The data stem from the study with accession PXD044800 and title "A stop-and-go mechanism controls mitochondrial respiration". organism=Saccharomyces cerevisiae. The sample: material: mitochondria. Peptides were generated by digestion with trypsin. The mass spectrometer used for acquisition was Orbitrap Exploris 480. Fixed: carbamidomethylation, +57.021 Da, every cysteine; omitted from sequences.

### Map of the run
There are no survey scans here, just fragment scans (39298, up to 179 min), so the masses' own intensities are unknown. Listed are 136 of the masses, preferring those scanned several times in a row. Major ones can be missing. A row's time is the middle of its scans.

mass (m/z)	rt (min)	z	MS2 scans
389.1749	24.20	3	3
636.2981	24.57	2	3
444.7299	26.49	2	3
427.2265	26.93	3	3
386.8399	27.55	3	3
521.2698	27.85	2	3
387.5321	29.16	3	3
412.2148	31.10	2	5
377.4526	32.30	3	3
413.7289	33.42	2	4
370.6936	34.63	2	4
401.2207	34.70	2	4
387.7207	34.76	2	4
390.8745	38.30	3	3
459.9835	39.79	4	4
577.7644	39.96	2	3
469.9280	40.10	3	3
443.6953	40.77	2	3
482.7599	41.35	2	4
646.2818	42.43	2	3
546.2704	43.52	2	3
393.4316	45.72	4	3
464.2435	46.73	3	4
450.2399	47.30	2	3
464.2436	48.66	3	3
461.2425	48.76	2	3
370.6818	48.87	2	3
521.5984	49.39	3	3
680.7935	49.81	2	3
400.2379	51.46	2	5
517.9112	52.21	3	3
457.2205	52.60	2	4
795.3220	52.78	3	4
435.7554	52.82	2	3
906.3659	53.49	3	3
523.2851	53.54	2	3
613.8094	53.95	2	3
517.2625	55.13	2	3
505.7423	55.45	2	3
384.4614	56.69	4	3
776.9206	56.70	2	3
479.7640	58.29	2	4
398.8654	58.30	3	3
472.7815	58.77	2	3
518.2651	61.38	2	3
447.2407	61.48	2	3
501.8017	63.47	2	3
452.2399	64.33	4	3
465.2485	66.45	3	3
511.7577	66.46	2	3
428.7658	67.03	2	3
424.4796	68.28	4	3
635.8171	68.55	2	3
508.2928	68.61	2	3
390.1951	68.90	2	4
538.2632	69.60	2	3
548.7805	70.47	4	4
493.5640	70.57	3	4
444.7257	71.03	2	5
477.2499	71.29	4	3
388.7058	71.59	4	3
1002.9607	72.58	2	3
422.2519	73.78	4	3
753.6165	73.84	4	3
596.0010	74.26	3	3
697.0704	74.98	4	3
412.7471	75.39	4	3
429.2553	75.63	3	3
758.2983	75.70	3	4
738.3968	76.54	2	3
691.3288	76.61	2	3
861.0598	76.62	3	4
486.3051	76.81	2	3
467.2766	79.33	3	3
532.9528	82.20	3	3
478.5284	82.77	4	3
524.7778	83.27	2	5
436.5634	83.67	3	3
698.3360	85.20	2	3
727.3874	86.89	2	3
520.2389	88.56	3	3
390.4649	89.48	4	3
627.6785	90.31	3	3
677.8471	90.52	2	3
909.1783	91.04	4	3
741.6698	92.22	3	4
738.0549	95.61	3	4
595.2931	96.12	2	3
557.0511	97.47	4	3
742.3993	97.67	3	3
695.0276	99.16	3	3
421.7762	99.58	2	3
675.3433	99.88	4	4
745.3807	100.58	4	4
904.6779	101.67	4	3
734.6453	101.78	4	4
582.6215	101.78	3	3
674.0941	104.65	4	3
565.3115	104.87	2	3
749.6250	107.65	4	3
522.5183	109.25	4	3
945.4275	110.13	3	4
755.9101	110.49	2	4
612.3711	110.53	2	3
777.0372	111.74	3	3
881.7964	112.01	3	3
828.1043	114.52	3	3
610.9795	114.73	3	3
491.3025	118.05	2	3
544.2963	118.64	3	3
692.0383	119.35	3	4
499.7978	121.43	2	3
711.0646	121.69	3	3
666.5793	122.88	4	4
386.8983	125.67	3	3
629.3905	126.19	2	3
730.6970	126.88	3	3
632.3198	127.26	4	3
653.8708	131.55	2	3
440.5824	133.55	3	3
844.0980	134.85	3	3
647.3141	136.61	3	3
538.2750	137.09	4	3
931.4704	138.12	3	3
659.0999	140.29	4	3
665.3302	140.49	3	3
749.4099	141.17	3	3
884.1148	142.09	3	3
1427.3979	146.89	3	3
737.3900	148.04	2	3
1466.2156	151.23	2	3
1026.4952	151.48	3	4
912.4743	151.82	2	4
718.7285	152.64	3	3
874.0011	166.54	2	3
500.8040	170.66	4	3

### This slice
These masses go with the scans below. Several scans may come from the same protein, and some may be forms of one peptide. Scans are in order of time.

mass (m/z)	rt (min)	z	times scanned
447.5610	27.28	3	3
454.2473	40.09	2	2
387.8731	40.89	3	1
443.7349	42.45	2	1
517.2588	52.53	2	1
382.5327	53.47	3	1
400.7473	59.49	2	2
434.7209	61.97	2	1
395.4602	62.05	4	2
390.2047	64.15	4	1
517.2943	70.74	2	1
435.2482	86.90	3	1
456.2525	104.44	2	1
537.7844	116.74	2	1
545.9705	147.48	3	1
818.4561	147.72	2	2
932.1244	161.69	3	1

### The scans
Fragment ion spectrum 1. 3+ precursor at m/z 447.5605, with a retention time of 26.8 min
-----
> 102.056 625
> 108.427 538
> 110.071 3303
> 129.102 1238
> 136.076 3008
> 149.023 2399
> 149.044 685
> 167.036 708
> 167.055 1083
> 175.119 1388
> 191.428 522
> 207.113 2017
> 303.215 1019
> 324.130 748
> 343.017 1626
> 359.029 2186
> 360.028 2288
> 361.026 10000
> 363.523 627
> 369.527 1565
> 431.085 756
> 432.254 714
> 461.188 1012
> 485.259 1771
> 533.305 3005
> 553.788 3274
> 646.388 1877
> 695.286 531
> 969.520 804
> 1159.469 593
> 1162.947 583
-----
Peak annotations: 175.119 y1 | 303.215 y2 | 432.254 y3 | 533.305 y4 | 646.388 y5 | 969.520 y8 | 485.259 y8 2+ | 553.788 y9 2+ | 369.527 y9 3+ | 695.286 b6 | 207.113 a2 | 324.130 int. HGE | 461.188 int. HGEH | 102.056 imm(E) | 110.071 imm(H) | 136.076 imm(Y)
First choice: AYHGEHLTEKR
Estimated confidence: almost certain
Competing matches: none found

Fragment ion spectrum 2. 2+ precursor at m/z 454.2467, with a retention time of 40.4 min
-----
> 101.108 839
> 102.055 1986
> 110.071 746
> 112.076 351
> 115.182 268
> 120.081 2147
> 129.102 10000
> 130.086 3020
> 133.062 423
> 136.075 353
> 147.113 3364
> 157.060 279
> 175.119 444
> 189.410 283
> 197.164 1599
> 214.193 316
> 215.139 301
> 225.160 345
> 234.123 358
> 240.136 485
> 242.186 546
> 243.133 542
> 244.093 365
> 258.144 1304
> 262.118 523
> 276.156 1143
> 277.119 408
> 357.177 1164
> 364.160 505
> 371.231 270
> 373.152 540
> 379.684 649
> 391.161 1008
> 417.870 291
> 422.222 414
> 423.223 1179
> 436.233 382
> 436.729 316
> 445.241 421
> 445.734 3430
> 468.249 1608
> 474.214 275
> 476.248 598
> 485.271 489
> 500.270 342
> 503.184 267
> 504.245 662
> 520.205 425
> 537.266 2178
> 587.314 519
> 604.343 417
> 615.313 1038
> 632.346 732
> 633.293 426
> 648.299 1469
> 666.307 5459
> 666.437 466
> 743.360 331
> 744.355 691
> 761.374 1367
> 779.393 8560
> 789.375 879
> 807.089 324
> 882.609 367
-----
Peak annotations: 147.113 y1 | 276.156 y2 | 423.223 y3 | 537.266 y4 | 666.307 y5 | 779.393 y6 | 242.186 b2 | 371.231 b3 | 485.271 b4 | 632.346 b5 | 761.374 b6 | 129.102 y1-H2O | 130.086 y1-NH3 | 258.144 y2-H2O | 648.299 y5-H2O | 225.160 b2-NH3 | 468.249 b4-NH3 | 615.313 b5-NH3 | 744.355 b6-NH3 | 101.108 a1 | 214.193 a2 | 604.343 a5 | 445.241 p-H2O 2+ | 445.734 p-NH3 2+ | 215.139 int. LE-CO | 234.123 int. NF-CO | 243.133 int. LE | 244.093 int. EN | 262.118 int. NF | 277.119 int. FE | 357.177 int. LEN | 373.152 int. ENF-H2O | 391.161 int. ENF | 504.245 int. LENF | 520.205 int. ENFE | 102.055 imm(E) | 120.081 imm(F)
First choice: KLENFEK
Estimated confidence: almost certain
Competing matches: none found

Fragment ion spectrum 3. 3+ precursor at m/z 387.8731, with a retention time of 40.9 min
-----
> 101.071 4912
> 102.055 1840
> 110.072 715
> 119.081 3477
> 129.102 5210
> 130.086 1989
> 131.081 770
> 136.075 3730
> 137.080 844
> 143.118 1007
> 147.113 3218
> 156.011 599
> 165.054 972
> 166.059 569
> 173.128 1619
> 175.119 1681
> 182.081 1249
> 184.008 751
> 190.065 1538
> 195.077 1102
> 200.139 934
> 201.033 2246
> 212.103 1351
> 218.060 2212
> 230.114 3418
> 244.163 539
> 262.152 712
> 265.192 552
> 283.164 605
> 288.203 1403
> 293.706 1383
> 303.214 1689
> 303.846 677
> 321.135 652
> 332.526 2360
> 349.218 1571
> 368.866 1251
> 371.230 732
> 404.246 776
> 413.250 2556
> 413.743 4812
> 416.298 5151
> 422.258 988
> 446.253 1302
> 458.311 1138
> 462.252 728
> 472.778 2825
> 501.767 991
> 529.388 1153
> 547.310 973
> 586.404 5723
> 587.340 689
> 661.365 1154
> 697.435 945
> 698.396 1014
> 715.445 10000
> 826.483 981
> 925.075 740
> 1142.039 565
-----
Peak annotations: 147.113 y1 | 303.214 y2 | 416.298 y3 | 529.388 y4 | 265.192 y4 2+ | 586.404 y5 | 293.706 y5 2+ | 715.445 y6 | 422.258 y7 2+ | 472.778 y8 2+ | 368.866 y9 3+ | 218.060 b2 | 129.102 y1-H2O | 130.086 y1-NH3 | 200.139 y3-NH3 2+ | 697.435 y6-H2O | 349.218 y6-H2O 2+ | 826.483 y7-NH3 | 413.250 y7-H2O 2+ | 413.743 y7-NH3 2+ | 190.065 a2 | 212.103 int. TQ-H2O | 230.114 int. TQ | 101.071 imm(Q) | 102.055 imm(E)
First choice: GCTQEGILRK
Estimated confidence: almost certain
Competing matches: none found

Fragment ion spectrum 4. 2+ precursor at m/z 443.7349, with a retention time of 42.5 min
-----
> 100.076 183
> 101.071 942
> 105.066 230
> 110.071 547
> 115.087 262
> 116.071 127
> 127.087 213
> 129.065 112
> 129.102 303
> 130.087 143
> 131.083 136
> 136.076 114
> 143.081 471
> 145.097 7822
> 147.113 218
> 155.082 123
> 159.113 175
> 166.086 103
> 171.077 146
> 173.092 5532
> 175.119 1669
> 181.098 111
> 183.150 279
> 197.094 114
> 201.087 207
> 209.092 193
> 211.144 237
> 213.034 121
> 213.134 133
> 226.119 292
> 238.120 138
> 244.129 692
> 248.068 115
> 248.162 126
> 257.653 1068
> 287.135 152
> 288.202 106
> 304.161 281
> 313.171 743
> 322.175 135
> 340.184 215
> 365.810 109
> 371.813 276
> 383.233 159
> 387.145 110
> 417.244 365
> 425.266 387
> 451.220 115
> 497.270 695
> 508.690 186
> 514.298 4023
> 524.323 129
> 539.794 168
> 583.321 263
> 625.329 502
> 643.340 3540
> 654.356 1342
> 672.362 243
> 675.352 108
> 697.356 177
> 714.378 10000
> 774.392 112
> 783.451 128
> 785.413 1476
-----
Peak annotations: none made
First choice: unidentified

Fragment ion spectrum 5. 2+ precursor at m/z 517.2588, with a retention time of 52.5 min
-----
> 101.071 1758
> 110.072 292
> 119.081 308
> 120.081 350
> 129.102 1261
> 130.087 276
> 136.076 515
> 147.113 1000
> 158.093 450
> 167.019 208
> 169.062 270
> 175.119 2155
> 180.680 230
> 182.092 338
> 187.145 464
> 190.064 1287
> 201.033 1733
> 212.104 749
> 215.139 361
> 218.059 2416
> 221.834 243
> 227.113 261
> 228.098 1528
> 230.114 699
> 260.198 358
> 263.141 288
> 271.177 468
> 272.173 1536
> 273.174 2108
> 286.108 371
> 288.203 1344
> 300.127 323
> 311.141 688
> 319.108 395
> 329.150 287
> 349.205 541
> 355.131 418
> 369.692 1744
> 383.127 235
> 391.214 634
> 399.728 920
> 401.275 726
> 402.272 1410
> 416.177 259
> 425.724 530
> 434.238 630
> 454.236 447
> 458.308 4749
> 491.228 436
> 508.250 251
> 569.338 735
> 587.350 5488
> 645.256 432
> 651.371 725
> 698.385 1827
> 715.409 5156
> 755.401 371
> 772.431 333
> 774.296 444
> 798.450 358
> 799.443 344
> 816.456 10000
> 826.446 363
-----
Relative to scan 3, the neutral mass is about 128.09 Da lighter. Shared peaks include scan 3's b2. Shifted by that mass: scan 3's y2 to 175.119 (y1 here), y3 to 288.203 (y2 here), y5 to 458.308 (y4 here), y6 to 587.350 (y5 here).
Peak annotations: 175.119 y1 | 288.203 y2 | 458.308 y4 | 587.350 y5 | 715.409 y6 | 816.456 y7 | 218.059 b2 | 319.108 b3 | 158.093 y1-NH3 | 271.177 y2-NH3 | 569.338 y5-H2O | 698.385 y6-NH3 | 349.205 y6-H2O 2+ | 798.450 y7-H2O | 399.728 y7-H2O 2+ | 190.064 a2 | 508.250 p-H2O 2+ | 212.104 int. TQ-H2O | 230.114 int. TQ | 416.177 int. TQEG | 101.071 imm(Q)
First choice: GCTQEGILR
Estimated confidence: almost certain
Competing matches: none found

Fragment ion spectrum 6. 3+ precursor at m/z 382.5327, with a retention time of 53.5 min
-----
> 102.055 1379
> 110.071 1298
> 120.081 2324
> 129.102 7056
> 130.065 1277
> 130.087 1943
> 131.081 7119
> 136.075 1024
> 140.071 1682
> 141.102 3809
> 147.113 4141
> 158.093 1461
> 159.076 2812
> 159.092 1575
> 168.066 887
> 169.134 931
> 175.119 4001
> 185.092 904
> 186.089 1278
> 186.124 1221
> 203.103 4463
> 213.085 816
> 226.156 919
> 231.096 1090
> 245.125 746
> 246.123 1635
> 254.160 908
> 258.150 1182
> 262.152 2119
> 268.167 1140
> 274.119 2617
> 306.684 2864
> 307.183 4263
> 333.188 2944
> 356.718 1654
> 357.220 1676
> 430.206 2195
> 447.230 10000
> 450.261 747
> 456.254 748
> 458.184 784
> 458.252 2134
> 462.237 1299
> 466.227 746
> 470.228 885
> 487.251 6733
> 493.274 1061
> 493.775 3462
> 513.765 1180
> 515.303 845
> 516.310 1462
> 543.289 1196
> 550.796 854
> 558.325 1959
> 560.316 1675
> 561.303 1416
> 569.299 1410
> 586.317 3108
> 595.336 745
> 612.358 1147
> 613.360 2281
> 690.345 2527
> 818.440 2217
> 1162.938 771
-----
Peak annotations: 147.113 y1 | 462.237 y3 | 561.303 y4 | 690.345 y5 | 818.440 y6 | 458.252 y7 2+ | 231.096 b2 | 456.254 b4 | 129.102 y1-H2O | 130.087 y1-NH3 | 543.289 y4-H2O | 513.765 y8-H2O 2+ | 213.085 b2-H2O | 203.103 a2 | 102.055 imm(E) | 159.092 imm(W)
First choice: TEPKEVWEK
Estimated confidence: almost certain
Competing matches: none found

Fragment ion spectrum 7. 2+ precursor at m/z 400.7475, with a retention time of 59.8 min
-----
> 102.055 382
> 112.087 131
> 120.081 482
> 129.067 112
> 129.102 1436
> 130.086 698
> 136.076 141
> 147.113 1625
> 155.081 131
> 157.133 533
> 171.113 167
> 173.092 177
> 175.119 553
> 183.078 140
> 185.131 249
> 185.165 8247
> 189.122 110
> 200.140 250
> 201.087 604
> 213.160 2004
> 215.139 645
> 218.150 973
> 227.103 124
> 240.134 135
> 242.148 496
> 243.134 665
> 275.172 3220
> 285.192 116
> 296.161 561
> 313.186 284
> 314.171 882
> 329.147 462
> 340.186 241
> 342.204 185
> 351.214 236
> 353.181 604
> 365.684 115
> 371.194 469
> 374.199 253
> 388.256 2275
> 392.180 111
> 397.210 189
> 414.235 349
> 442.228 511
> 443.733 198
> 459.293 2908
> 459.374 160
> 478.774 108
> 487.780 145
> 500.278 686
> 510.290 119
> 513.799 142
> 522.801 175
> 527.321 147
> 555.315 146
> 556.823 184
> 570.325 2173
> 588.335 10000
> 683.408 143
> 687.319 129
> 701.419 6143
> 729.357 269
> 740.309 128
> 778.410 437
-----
Peak annotations: 147.113 y1 | 218.150 y2 | 275.172 y3 | 388.256 y4 | 459.293 y5 | 588.335 y6 | 701.419 y7 | 351.214 y7 2+ | 213.160 b2 | 342.204 b3 | 129.102 y1-H2O | 130.086 y1-NH3 | 200.140 y2-H2O | 570.325 y6-H2O | 683.408 y7-H2O | 185.165 a2 | 129.067 int. GA | 171.113 int. LG | 173.092 int. EA-CO | 183.078 int. EA-H2O | 201.087 int. EA | 215.139 int. LE-CO | 242.148 int. ALG | 243.134 int. LE | 296.161 int. LEA-H2O | 313.186 int. ALGA | 314.171 int. LEA | 371.194 int. EALG | 102.055 imm(E)
First choice: VLEALGAK
Estimated confidence: almost certain
Competing matches: none found

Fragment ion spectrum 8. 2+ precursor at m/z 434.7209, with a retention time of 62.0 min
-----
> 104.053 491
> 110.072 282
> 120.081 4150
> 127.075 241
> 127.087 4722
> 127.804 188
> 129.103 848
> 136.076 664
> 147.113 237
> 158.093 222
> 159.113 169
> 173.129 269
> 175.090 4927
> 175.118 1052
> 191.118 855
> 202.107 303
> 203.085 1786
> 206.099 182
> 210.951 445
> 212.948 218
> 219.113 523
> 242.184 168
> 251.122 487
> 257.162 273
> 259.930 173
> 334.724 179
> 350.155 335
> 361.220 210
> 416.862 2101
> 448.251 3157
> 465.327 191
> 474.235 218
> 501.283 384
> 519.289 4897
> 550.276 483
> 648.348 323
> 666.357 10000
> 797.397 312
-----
Peak annotations: 175.118 y1 | 361.220 y3 | 448.251 y4 | 519.289 y5 | 666.357 y6 | 797.397 y7 | 203.085 b2 | 350.155 b3 | 158.093 y1-NH3 | 257.162 y2-NH3 | 501.283 y5-H2O | 648.348 y6-H2O | 175.090 a2 | 191.118 int. FA-CO | 219.113 int. FA | 104.053 imm(M) | 120.081 imm(F)
First choice: AMFASSVR
Estimated confidence: almost certain
Competing matches: none found

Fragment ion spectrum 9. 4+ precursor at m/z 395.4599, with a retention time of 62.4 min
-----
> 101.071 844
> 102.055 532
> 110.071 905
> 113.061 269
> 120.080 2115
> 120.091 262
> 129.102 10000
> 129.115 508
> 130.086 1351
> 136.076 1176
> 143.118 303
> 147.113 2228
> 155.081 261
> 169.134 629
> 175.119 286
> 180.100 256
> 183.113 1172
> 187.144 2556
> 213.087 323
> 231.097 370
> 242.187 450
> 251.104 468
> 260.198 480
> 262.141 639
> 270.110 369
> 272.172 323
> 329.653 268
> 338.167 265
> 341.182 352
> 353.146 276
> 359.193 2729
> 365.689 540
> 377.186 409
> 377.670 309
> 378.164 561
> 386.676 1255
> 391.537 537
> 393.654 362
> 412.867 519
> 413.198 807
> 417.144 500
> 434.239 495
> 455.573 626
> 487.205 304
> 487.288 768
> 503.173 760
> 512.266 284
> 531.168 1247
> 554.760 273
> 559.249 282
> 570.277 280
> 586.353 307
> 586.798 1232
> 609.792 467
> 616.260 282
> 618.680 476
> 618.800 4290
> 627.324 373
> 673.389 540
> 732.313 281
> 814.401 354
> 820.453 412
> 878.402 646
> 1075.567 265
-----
Peak annotations: 147.113 y1 | 262.141 y2 | 359.193 y3 | 180.100 y3 2+ | 487.288 y4 | 586.353 y5 | 673.389 y6 | 820.453 y7 | 570.277 y10 2+ | 618.800 y11 2+ | 412.867 y11 3+ | 455.573 y12 3+ | 129.102 y1-H2O | 130.086 y1-NH3 | 341.182 y3-H2O | 586.798 y11-CH4SO 2+ | 609.792 y11-H2O 2+ | 187.144 a2 | 270.110 int. PGD | 417.144 int. PGDM(+15.99) | 120.080 imm(F)
First choice: TLKPGDM(+15.99)FSVKPDK
Estimated confidence: highly likely
Competing matches: none found

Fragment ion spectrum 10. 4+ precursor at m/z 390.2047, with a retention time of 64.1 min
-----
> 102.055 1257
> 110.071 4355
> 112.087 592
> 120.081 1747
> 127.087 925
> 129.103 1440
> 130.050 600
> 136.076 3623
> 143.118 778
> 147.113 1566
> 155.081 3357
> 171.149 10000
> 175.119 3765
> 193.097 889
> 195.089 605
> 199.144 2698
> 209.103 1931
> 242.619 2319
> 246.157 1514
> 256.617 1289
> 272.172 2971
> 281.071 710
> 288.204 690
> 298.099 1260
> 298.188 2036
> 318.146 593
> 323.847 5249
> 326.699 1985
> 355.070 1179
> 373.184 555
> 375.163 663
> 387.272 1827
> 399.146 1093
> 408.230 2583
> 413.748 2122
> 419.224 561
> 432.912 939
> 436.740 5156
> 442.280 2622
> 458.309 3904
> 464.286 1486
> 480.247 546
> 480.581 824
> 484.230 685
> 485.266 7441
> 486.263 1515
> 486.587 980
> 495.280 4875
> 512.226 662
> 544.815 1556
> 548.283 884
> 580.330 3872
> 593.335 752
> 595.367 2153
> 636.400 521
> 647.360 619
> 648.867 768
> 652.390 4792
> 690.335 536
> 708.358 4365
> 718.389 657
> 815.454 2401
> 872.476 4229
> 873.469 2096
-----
Peak annotations: 175.119 y1 | 246.157 y2 | 442.280 y4 | 413.748 y7 2+ | 495.280 y8 2+ | 544.815 y9 2+ | 580.330 y10 2+ | 648.867 y11 2+ | 432.912 y11 3+ | 486.263 y12 3+ | 399.146 b3 | 548.283 int. YLRD | 110.071 imm(H) | 112.087 imm(R-NH3) | 136.076 imm(Y)
First choice: TCHAVYLRDPVAR
Estimated confidence: almost certain
Competing matches: none found

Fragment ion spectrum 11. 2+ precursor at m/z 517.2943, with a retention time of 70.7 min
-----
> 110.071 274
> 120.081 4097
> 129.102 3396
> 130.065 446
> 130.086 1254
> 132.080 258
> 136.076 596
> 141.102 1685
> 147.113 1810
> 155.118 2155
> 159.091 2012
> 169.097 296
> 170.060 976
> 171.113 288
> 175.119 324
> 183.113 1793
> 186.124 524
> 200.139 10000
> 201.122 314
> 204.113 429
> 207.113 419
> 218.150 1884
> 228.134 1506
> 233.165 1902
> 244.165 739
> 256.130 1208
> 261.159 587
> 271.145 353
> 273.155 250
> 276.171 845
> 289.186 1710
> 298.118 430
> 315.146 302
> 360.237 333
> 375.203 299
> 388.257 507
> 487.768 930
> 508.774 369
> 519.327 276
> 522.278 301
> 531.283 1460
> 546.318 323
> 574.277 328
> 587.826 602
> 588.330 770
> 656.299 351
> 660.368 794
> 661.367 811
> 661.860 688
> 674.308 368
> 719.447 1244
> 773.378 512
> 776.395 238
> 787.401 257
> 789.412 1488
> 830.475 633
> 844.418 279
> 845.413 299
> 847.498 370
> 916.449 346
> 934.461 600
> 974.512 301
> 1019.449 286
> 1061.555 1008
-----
Peak annotations: 147.113 y1 | 244.165 y2 | 519.327 y4 | 719.447 y6 | 847.498 y7 | 315.146 b2 | 129.102 y1-H2O | 130.086 y1-NH3 | 830.475 y7-NH3 | 298.118 b2-NH3 | 508.774 p-NH3 2+ | 120.081 imm(F) | 159.091 imm(W)
First choice: WQTVFKPK
Estimated confidence: almost certain
Competing matches: none found

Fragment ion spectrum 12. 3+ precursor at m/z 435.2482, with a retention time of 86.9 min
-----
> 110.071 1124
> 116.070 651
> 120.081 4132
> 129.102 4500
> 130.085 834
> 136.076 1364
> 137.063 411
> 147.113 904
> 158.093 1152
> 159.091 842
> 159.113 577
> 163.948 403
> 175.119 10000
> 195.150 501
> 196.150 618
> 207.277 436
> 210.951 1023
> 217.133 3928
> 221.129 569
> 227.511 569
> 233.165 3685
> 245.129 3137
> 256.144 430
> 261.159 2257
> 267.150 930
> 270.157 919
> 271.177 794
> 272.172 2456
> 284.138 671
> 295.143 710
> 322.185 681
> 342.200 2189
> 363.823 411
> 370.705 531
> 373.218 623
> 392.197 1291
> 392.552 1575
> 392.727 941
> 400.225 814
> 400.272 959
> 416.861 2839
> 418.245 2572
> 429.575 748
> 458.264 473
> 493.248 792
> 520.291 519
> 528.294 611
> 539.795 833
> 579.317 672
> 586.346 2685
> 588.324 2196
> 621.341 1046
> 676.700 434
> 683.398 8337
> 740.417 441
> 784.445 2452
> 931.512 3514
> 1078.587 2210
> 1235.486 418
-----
Peak annotations: 175.119 y1 | 272.172 y2 | 400.272 y3 | 586.346 y4 | 683.398 y5 | 342.200 y5 2+ | 784.445 y6 | 392.727 y6 2+ | 931.512 y7 | 1078.587 y8 | 539.795 y8 2+ | 588.324 y9 2+ | 392.552 y9 3+ | 373.218 b3 | 520.291 b4 | 621.341 b5 | 158.093 y1-NH3 | 579.317 y9-H2O 2+ | 429.575 p-NH3 3+ | 217.133 int. PF-CO | 245.129 int. PF | 256.144 int. PW-CO | 267.150 int. FF-CO | 284.138 int. PW | 295.143 int. FF | 392.197 int. PFF | 493.248 int. PFFT | 120.081 imm(F) | 159.091 imm(W)
First choice: KPFFTPWKPR
Estimated confidence: almost certain
Competing matches: none found

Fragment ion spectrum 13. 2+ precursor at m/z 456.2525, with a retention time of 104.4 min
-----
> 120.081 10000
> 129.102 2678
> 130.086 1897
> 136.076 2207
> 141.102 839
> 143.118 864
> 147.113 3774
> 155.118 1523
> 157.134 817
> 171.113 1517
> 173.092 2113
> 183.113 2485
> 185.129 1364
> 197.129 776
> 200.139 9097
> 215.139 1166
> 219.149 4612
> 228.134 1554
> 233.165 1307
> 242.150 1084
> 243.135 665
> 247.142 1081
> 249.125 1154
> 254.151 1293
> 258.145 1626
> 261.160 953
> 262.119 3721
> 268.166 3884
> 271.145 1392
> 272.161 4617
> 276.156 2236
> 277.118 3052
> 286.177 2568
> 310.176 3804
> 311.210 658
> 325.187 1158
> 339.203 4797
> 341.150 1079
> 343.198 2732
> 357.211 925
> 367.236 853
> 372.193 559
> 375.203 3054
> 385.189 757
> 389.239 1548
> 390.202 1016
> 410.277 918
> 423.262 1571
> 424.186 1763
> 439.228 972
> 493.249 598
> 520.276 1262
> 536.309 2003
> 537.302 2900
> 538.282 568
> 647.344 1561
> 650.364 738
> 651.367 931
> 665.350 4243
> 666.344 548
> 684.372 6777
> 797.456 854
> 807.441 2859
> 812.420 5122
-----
Peak annotations: 147.113 y1 | 310.176 y2 | 423.262 y3 | 537.302 y4 | 684.372 y5 | 797.456 y6 | 228.134 b2 | 375.203 b3 | 129.102 y1-H2O | 130.086 y1-NH3 | 520.276 y4-NH3 | 200.139 a2 | 120.081 imm(F) | 136.076 imm(Y)
First choice: NLFNLYK
Estimated confidence: almost certain
Competing matches: none found

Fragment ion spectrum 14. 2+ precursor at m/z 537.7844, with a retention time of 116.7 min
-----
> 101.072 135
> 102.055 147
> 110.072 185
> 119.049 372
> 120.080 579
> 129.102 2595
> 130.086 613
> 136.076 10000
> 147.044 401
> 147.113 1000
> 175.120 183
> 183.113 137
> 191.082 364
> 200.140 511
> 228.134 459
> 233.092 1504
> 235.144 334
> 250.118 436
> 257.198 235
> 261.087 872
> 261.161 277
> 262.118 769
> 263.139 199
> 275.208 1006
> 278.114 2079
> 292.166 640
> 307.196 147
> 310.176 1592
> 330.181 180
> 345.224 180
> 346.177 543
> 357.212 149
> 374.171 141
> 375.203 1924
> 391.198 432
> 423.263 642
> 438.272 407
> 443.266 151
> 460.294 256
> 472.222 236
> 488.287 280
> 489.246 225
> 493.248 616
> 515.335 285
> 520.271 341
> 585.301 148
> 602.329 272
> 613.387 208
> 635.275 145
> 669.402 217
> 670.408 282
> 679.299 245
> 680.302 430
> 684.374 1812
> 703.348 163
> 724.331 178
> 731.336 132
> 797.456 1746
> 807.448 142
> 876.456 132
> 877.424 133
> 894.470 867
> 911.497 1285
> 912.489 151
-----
Relative to scan 13, the neutral mass is about 163.06 Da heavier. The peaks in common include scan 13's y1, y2, y3, y5 and y6. Moved by the same mass: scan 13's b2 to 391.198 (b3 here).
Peak annotations: 147.113 y1 | 310.176 y2 | 423.263 y3 | 684.374 y5 | 797.456 y6 | 911.497 y7 | 278.114 b2 | 391.198 b3 | 129.102 y1-H2O | 130.086 y1-NH3 | 292.166 y2-H2O | 520.271 y4-NH3 | 894.470 y7-NH3 | 261.087 b2-NH3 | 374.171 b3-NH3 | 635.275 b5-NH3 | 250.118 a2 | 200.140 int. NL-CO | 228.134 int. NL | 261.161 int. LF | 262.118 int. FN | 375.203 int. NLF | 488.287 int. LFNL | 489.246 int. NLFN | 120.080 imm(F) | 136.076 imm(Y)
First choice: YNLFNLYK
Estimated confidence: almost certain
Competing matches: none found

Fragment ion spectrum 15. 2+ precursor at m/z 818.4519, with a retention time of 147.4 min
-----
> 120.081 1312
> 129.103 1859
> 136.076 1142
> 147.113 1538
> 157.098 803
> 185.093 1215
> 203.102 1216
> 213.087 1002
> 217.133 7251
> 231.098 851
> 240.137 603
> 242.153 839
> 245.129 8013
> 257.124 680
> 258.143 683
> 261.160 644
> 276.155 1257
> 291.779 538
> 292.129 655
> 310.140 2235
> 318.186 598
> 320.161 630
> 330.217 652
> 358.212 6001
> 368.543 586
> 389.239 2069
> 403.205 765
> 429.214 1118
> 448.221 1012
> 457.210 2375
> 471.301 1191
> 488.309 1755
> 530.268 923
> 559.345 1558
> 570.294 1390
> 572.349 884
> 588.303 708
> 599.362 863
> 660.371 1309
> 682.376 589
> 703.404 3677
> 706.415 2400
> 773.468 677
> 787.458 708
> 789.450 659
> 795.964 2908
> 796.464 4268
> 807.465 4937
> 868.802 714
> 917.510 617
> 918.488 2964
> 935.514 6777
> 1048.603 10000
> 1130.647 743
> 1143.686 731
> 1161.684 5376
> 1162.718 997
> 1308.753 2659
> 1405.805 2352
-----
Peak annotations: 147.113 y1 | 276.155 y2 | 389.239 y3 | 488.309 y4 | 559.345 y5 | 706.415 y6 | 807.465 y7 | 935.514 y8 | 1048.603 y9 | 1161.684 y10 | 1308.753 y11 | 1405.805 y12 | 703.404 y12 2+ | 231.098 b2 | 588.303 b5 | 129.103 y1-H2O | 258.143 y2-H2O | 789.450 y7-H2O | 917.510 y8-H2O | 918.488 y8-NH3 | 1143.686 y10-H2O | 572.349 y10-H2O 2+ | 213.087 b2-H2O | 310.140 b3-H2O | 457.210 b4-H2O | 570.294 b5-H2O | 203.102 a2 | 217.133 int. PF-CO | 245.129 int. PF | 261.160 int. FL | 320.161 int. TFA | 358.212 int. PFL | 448.221 int. QTFA | 120.081 imm(F)
First choice: ETPFLLQTFAVLEK
Estimated confidence: almost certain
Competing matches: none found

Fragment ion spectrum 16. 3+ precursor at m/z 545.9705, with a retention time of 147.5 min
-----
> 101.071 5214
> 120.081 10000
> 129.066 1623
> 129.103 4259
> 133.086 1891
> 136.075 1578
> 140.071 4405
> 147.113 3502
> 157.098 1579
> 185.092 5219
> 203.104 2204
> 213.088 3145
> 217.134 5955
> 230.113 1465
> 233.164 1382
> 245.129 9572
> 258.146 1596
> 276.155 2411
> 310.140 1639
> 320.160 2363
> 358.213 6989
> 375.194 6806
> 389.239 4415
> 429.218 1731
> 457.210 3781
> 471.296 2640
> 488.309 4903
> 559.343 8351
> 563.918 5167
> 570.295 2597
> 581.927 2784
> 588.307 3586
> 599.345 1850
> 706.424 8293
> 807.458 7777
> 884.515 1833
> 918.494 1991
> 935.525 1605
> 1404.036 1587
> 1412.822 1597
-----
The same neutral mass as scan 15, in a different charge state and at about the same time. Recurring here: scan 15's y1, y2, y3, y4, y5, y6, y7 and y8.
Peak annotations: 147.113 y1 | 276.155 y2 | 389.239 y3 | 488.309 y4 | 559.343 y5 | 706.424 y6 | 807.458 y7 | 935.525 y8 | 588.307 b5 | 129.103 y1-H2O | 258.146 y2-H2O | 918.494 y8-NH3 | 213.088 b2-H2O | 310.140 b3-H2O | 457.210 b4-H2O | 570.295 b5-H2O | 203.104 a2 | 217.134 int. PF-CO | 230.113 int. QT | 245.129 int. PF | 320.160 int. TFA | 358.213 int. PFL | 471.296 int. PFLL | 101.071 imm(Q) | 120.081 imm(F)
First choice: ETPFLLQTFAVLEK
Estimated confidence: almost certain
Competing matches: none found

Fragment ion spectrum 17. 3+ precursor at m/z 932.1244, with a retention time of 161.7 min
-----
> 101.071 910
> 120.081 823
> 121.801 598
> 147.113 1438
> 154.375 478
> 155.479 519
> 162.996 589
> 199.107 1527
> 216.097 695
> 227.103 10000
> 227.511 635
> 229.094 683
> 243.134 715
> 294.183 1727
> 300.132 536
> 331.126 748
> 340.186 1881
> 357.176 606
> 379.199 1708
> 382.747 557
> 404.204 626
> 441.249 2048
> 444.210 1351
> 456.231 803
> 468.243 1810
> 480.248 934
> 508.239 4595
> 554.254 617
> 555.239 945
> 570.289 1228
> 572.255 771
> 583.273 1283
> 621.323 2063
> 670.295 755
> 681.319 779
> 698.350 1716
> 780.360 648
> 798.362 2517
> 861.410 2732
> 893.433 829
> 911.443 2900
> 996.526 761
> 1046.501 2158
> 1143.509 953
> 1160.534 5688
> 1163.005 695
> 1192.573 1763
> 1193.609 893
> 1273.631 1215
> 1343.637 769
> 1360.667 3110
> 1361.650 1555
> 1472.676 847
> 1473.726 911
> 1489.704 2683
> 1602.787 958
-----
Peak annotations: 147.113 y1 | 294.183 y2 | 441.249 y3 | 570.289 y4 | 698.350 y5 | 861.410 y6 | 1046.501 y8 | 1160.534 y9 | 1273.631 y10 | 1360.667 y11 | 1489.704 y12 | 1602.787 y13 | 379.199 b4 | 508.239 b5 | 621.323 b6 | 1192.573 b11 | 681.319 y5-NH3 | 1143.509 y9-NH3 | 572.255 y9-NH3 2+ | 1343.637 y11-NH3 | 1472.676 y12-NH3 | 480.248 a5 | 199.107 int. PE-CO | 216.097 int. SQ | 227.103 int. PE | 229.094 int. NN | 243.134 int. EI | 300.132 int. NNA | 331.126 int. QDS | 340.186 int. LPE | 357.176 int. IQD | 444.210 int. IQDS | 468.243 int. PEIQ | 583.273 int. PEIQD | 101.071 imm(Q) | 120.081 imm(F)
First choice: (-17.03)-QGLPEIQDSQLLESLNNAYQEFFK
Estimated confidence: almost certain
Competing matches: none found

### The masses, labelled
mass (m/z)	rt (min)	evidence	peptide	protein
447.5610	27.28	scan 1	AYHGEHLTEKR	NAM9
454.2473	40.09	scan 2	KLENFEK	NAM9
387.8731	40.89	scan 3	GCTQEGILRK	NAM9
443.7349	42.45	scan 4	unlabelled	-
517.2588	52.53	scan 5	GCTQEGILR	NAM9
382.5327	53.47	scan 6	TEPKEVWEK	NAM9
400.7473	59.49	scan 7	VLEALGAK	NAM9
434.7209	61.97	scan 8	AMFASSVR	NAM9
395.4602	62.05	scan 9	TLKPGDM(+15.99)FSVKPDK	NAM9
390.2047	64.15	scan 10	TCHAVYLRDPVAR	NAM9
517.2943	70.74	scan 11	WQTVFKPK	NAM9
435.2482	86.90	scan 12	KPFFTPWKPR	NAM9
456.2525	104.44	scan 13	NLFNLYK	NAM9 (or a close relative)
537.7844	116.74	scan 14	YNLFNLYK	NAM9
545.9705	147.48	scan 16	ETPFLLQTFAVLEK	NAM9
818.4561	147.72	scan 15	ETPFLLQTFAVLEK	NAM9
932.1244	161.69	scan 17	(-17.03)-QGLPEIQDSQLLESLNNAYQEFFK	NAM9

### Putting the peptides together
- Scans 1, 2, 3, 5, 6, 7, 8, 9, 10, 11, 12, 13, 14, 15, 16 and 17: 15 peptides of Small ribosomal subunit protein uS4m (NAM9, P27929). These scans cover residues 23-30, 54-72, 90-103, 112-119, 143-164, 191-206, 238-247, 270-293, 419-428 and 447-459 of its 486 residues. 1 of the peptides could also come from a close relative.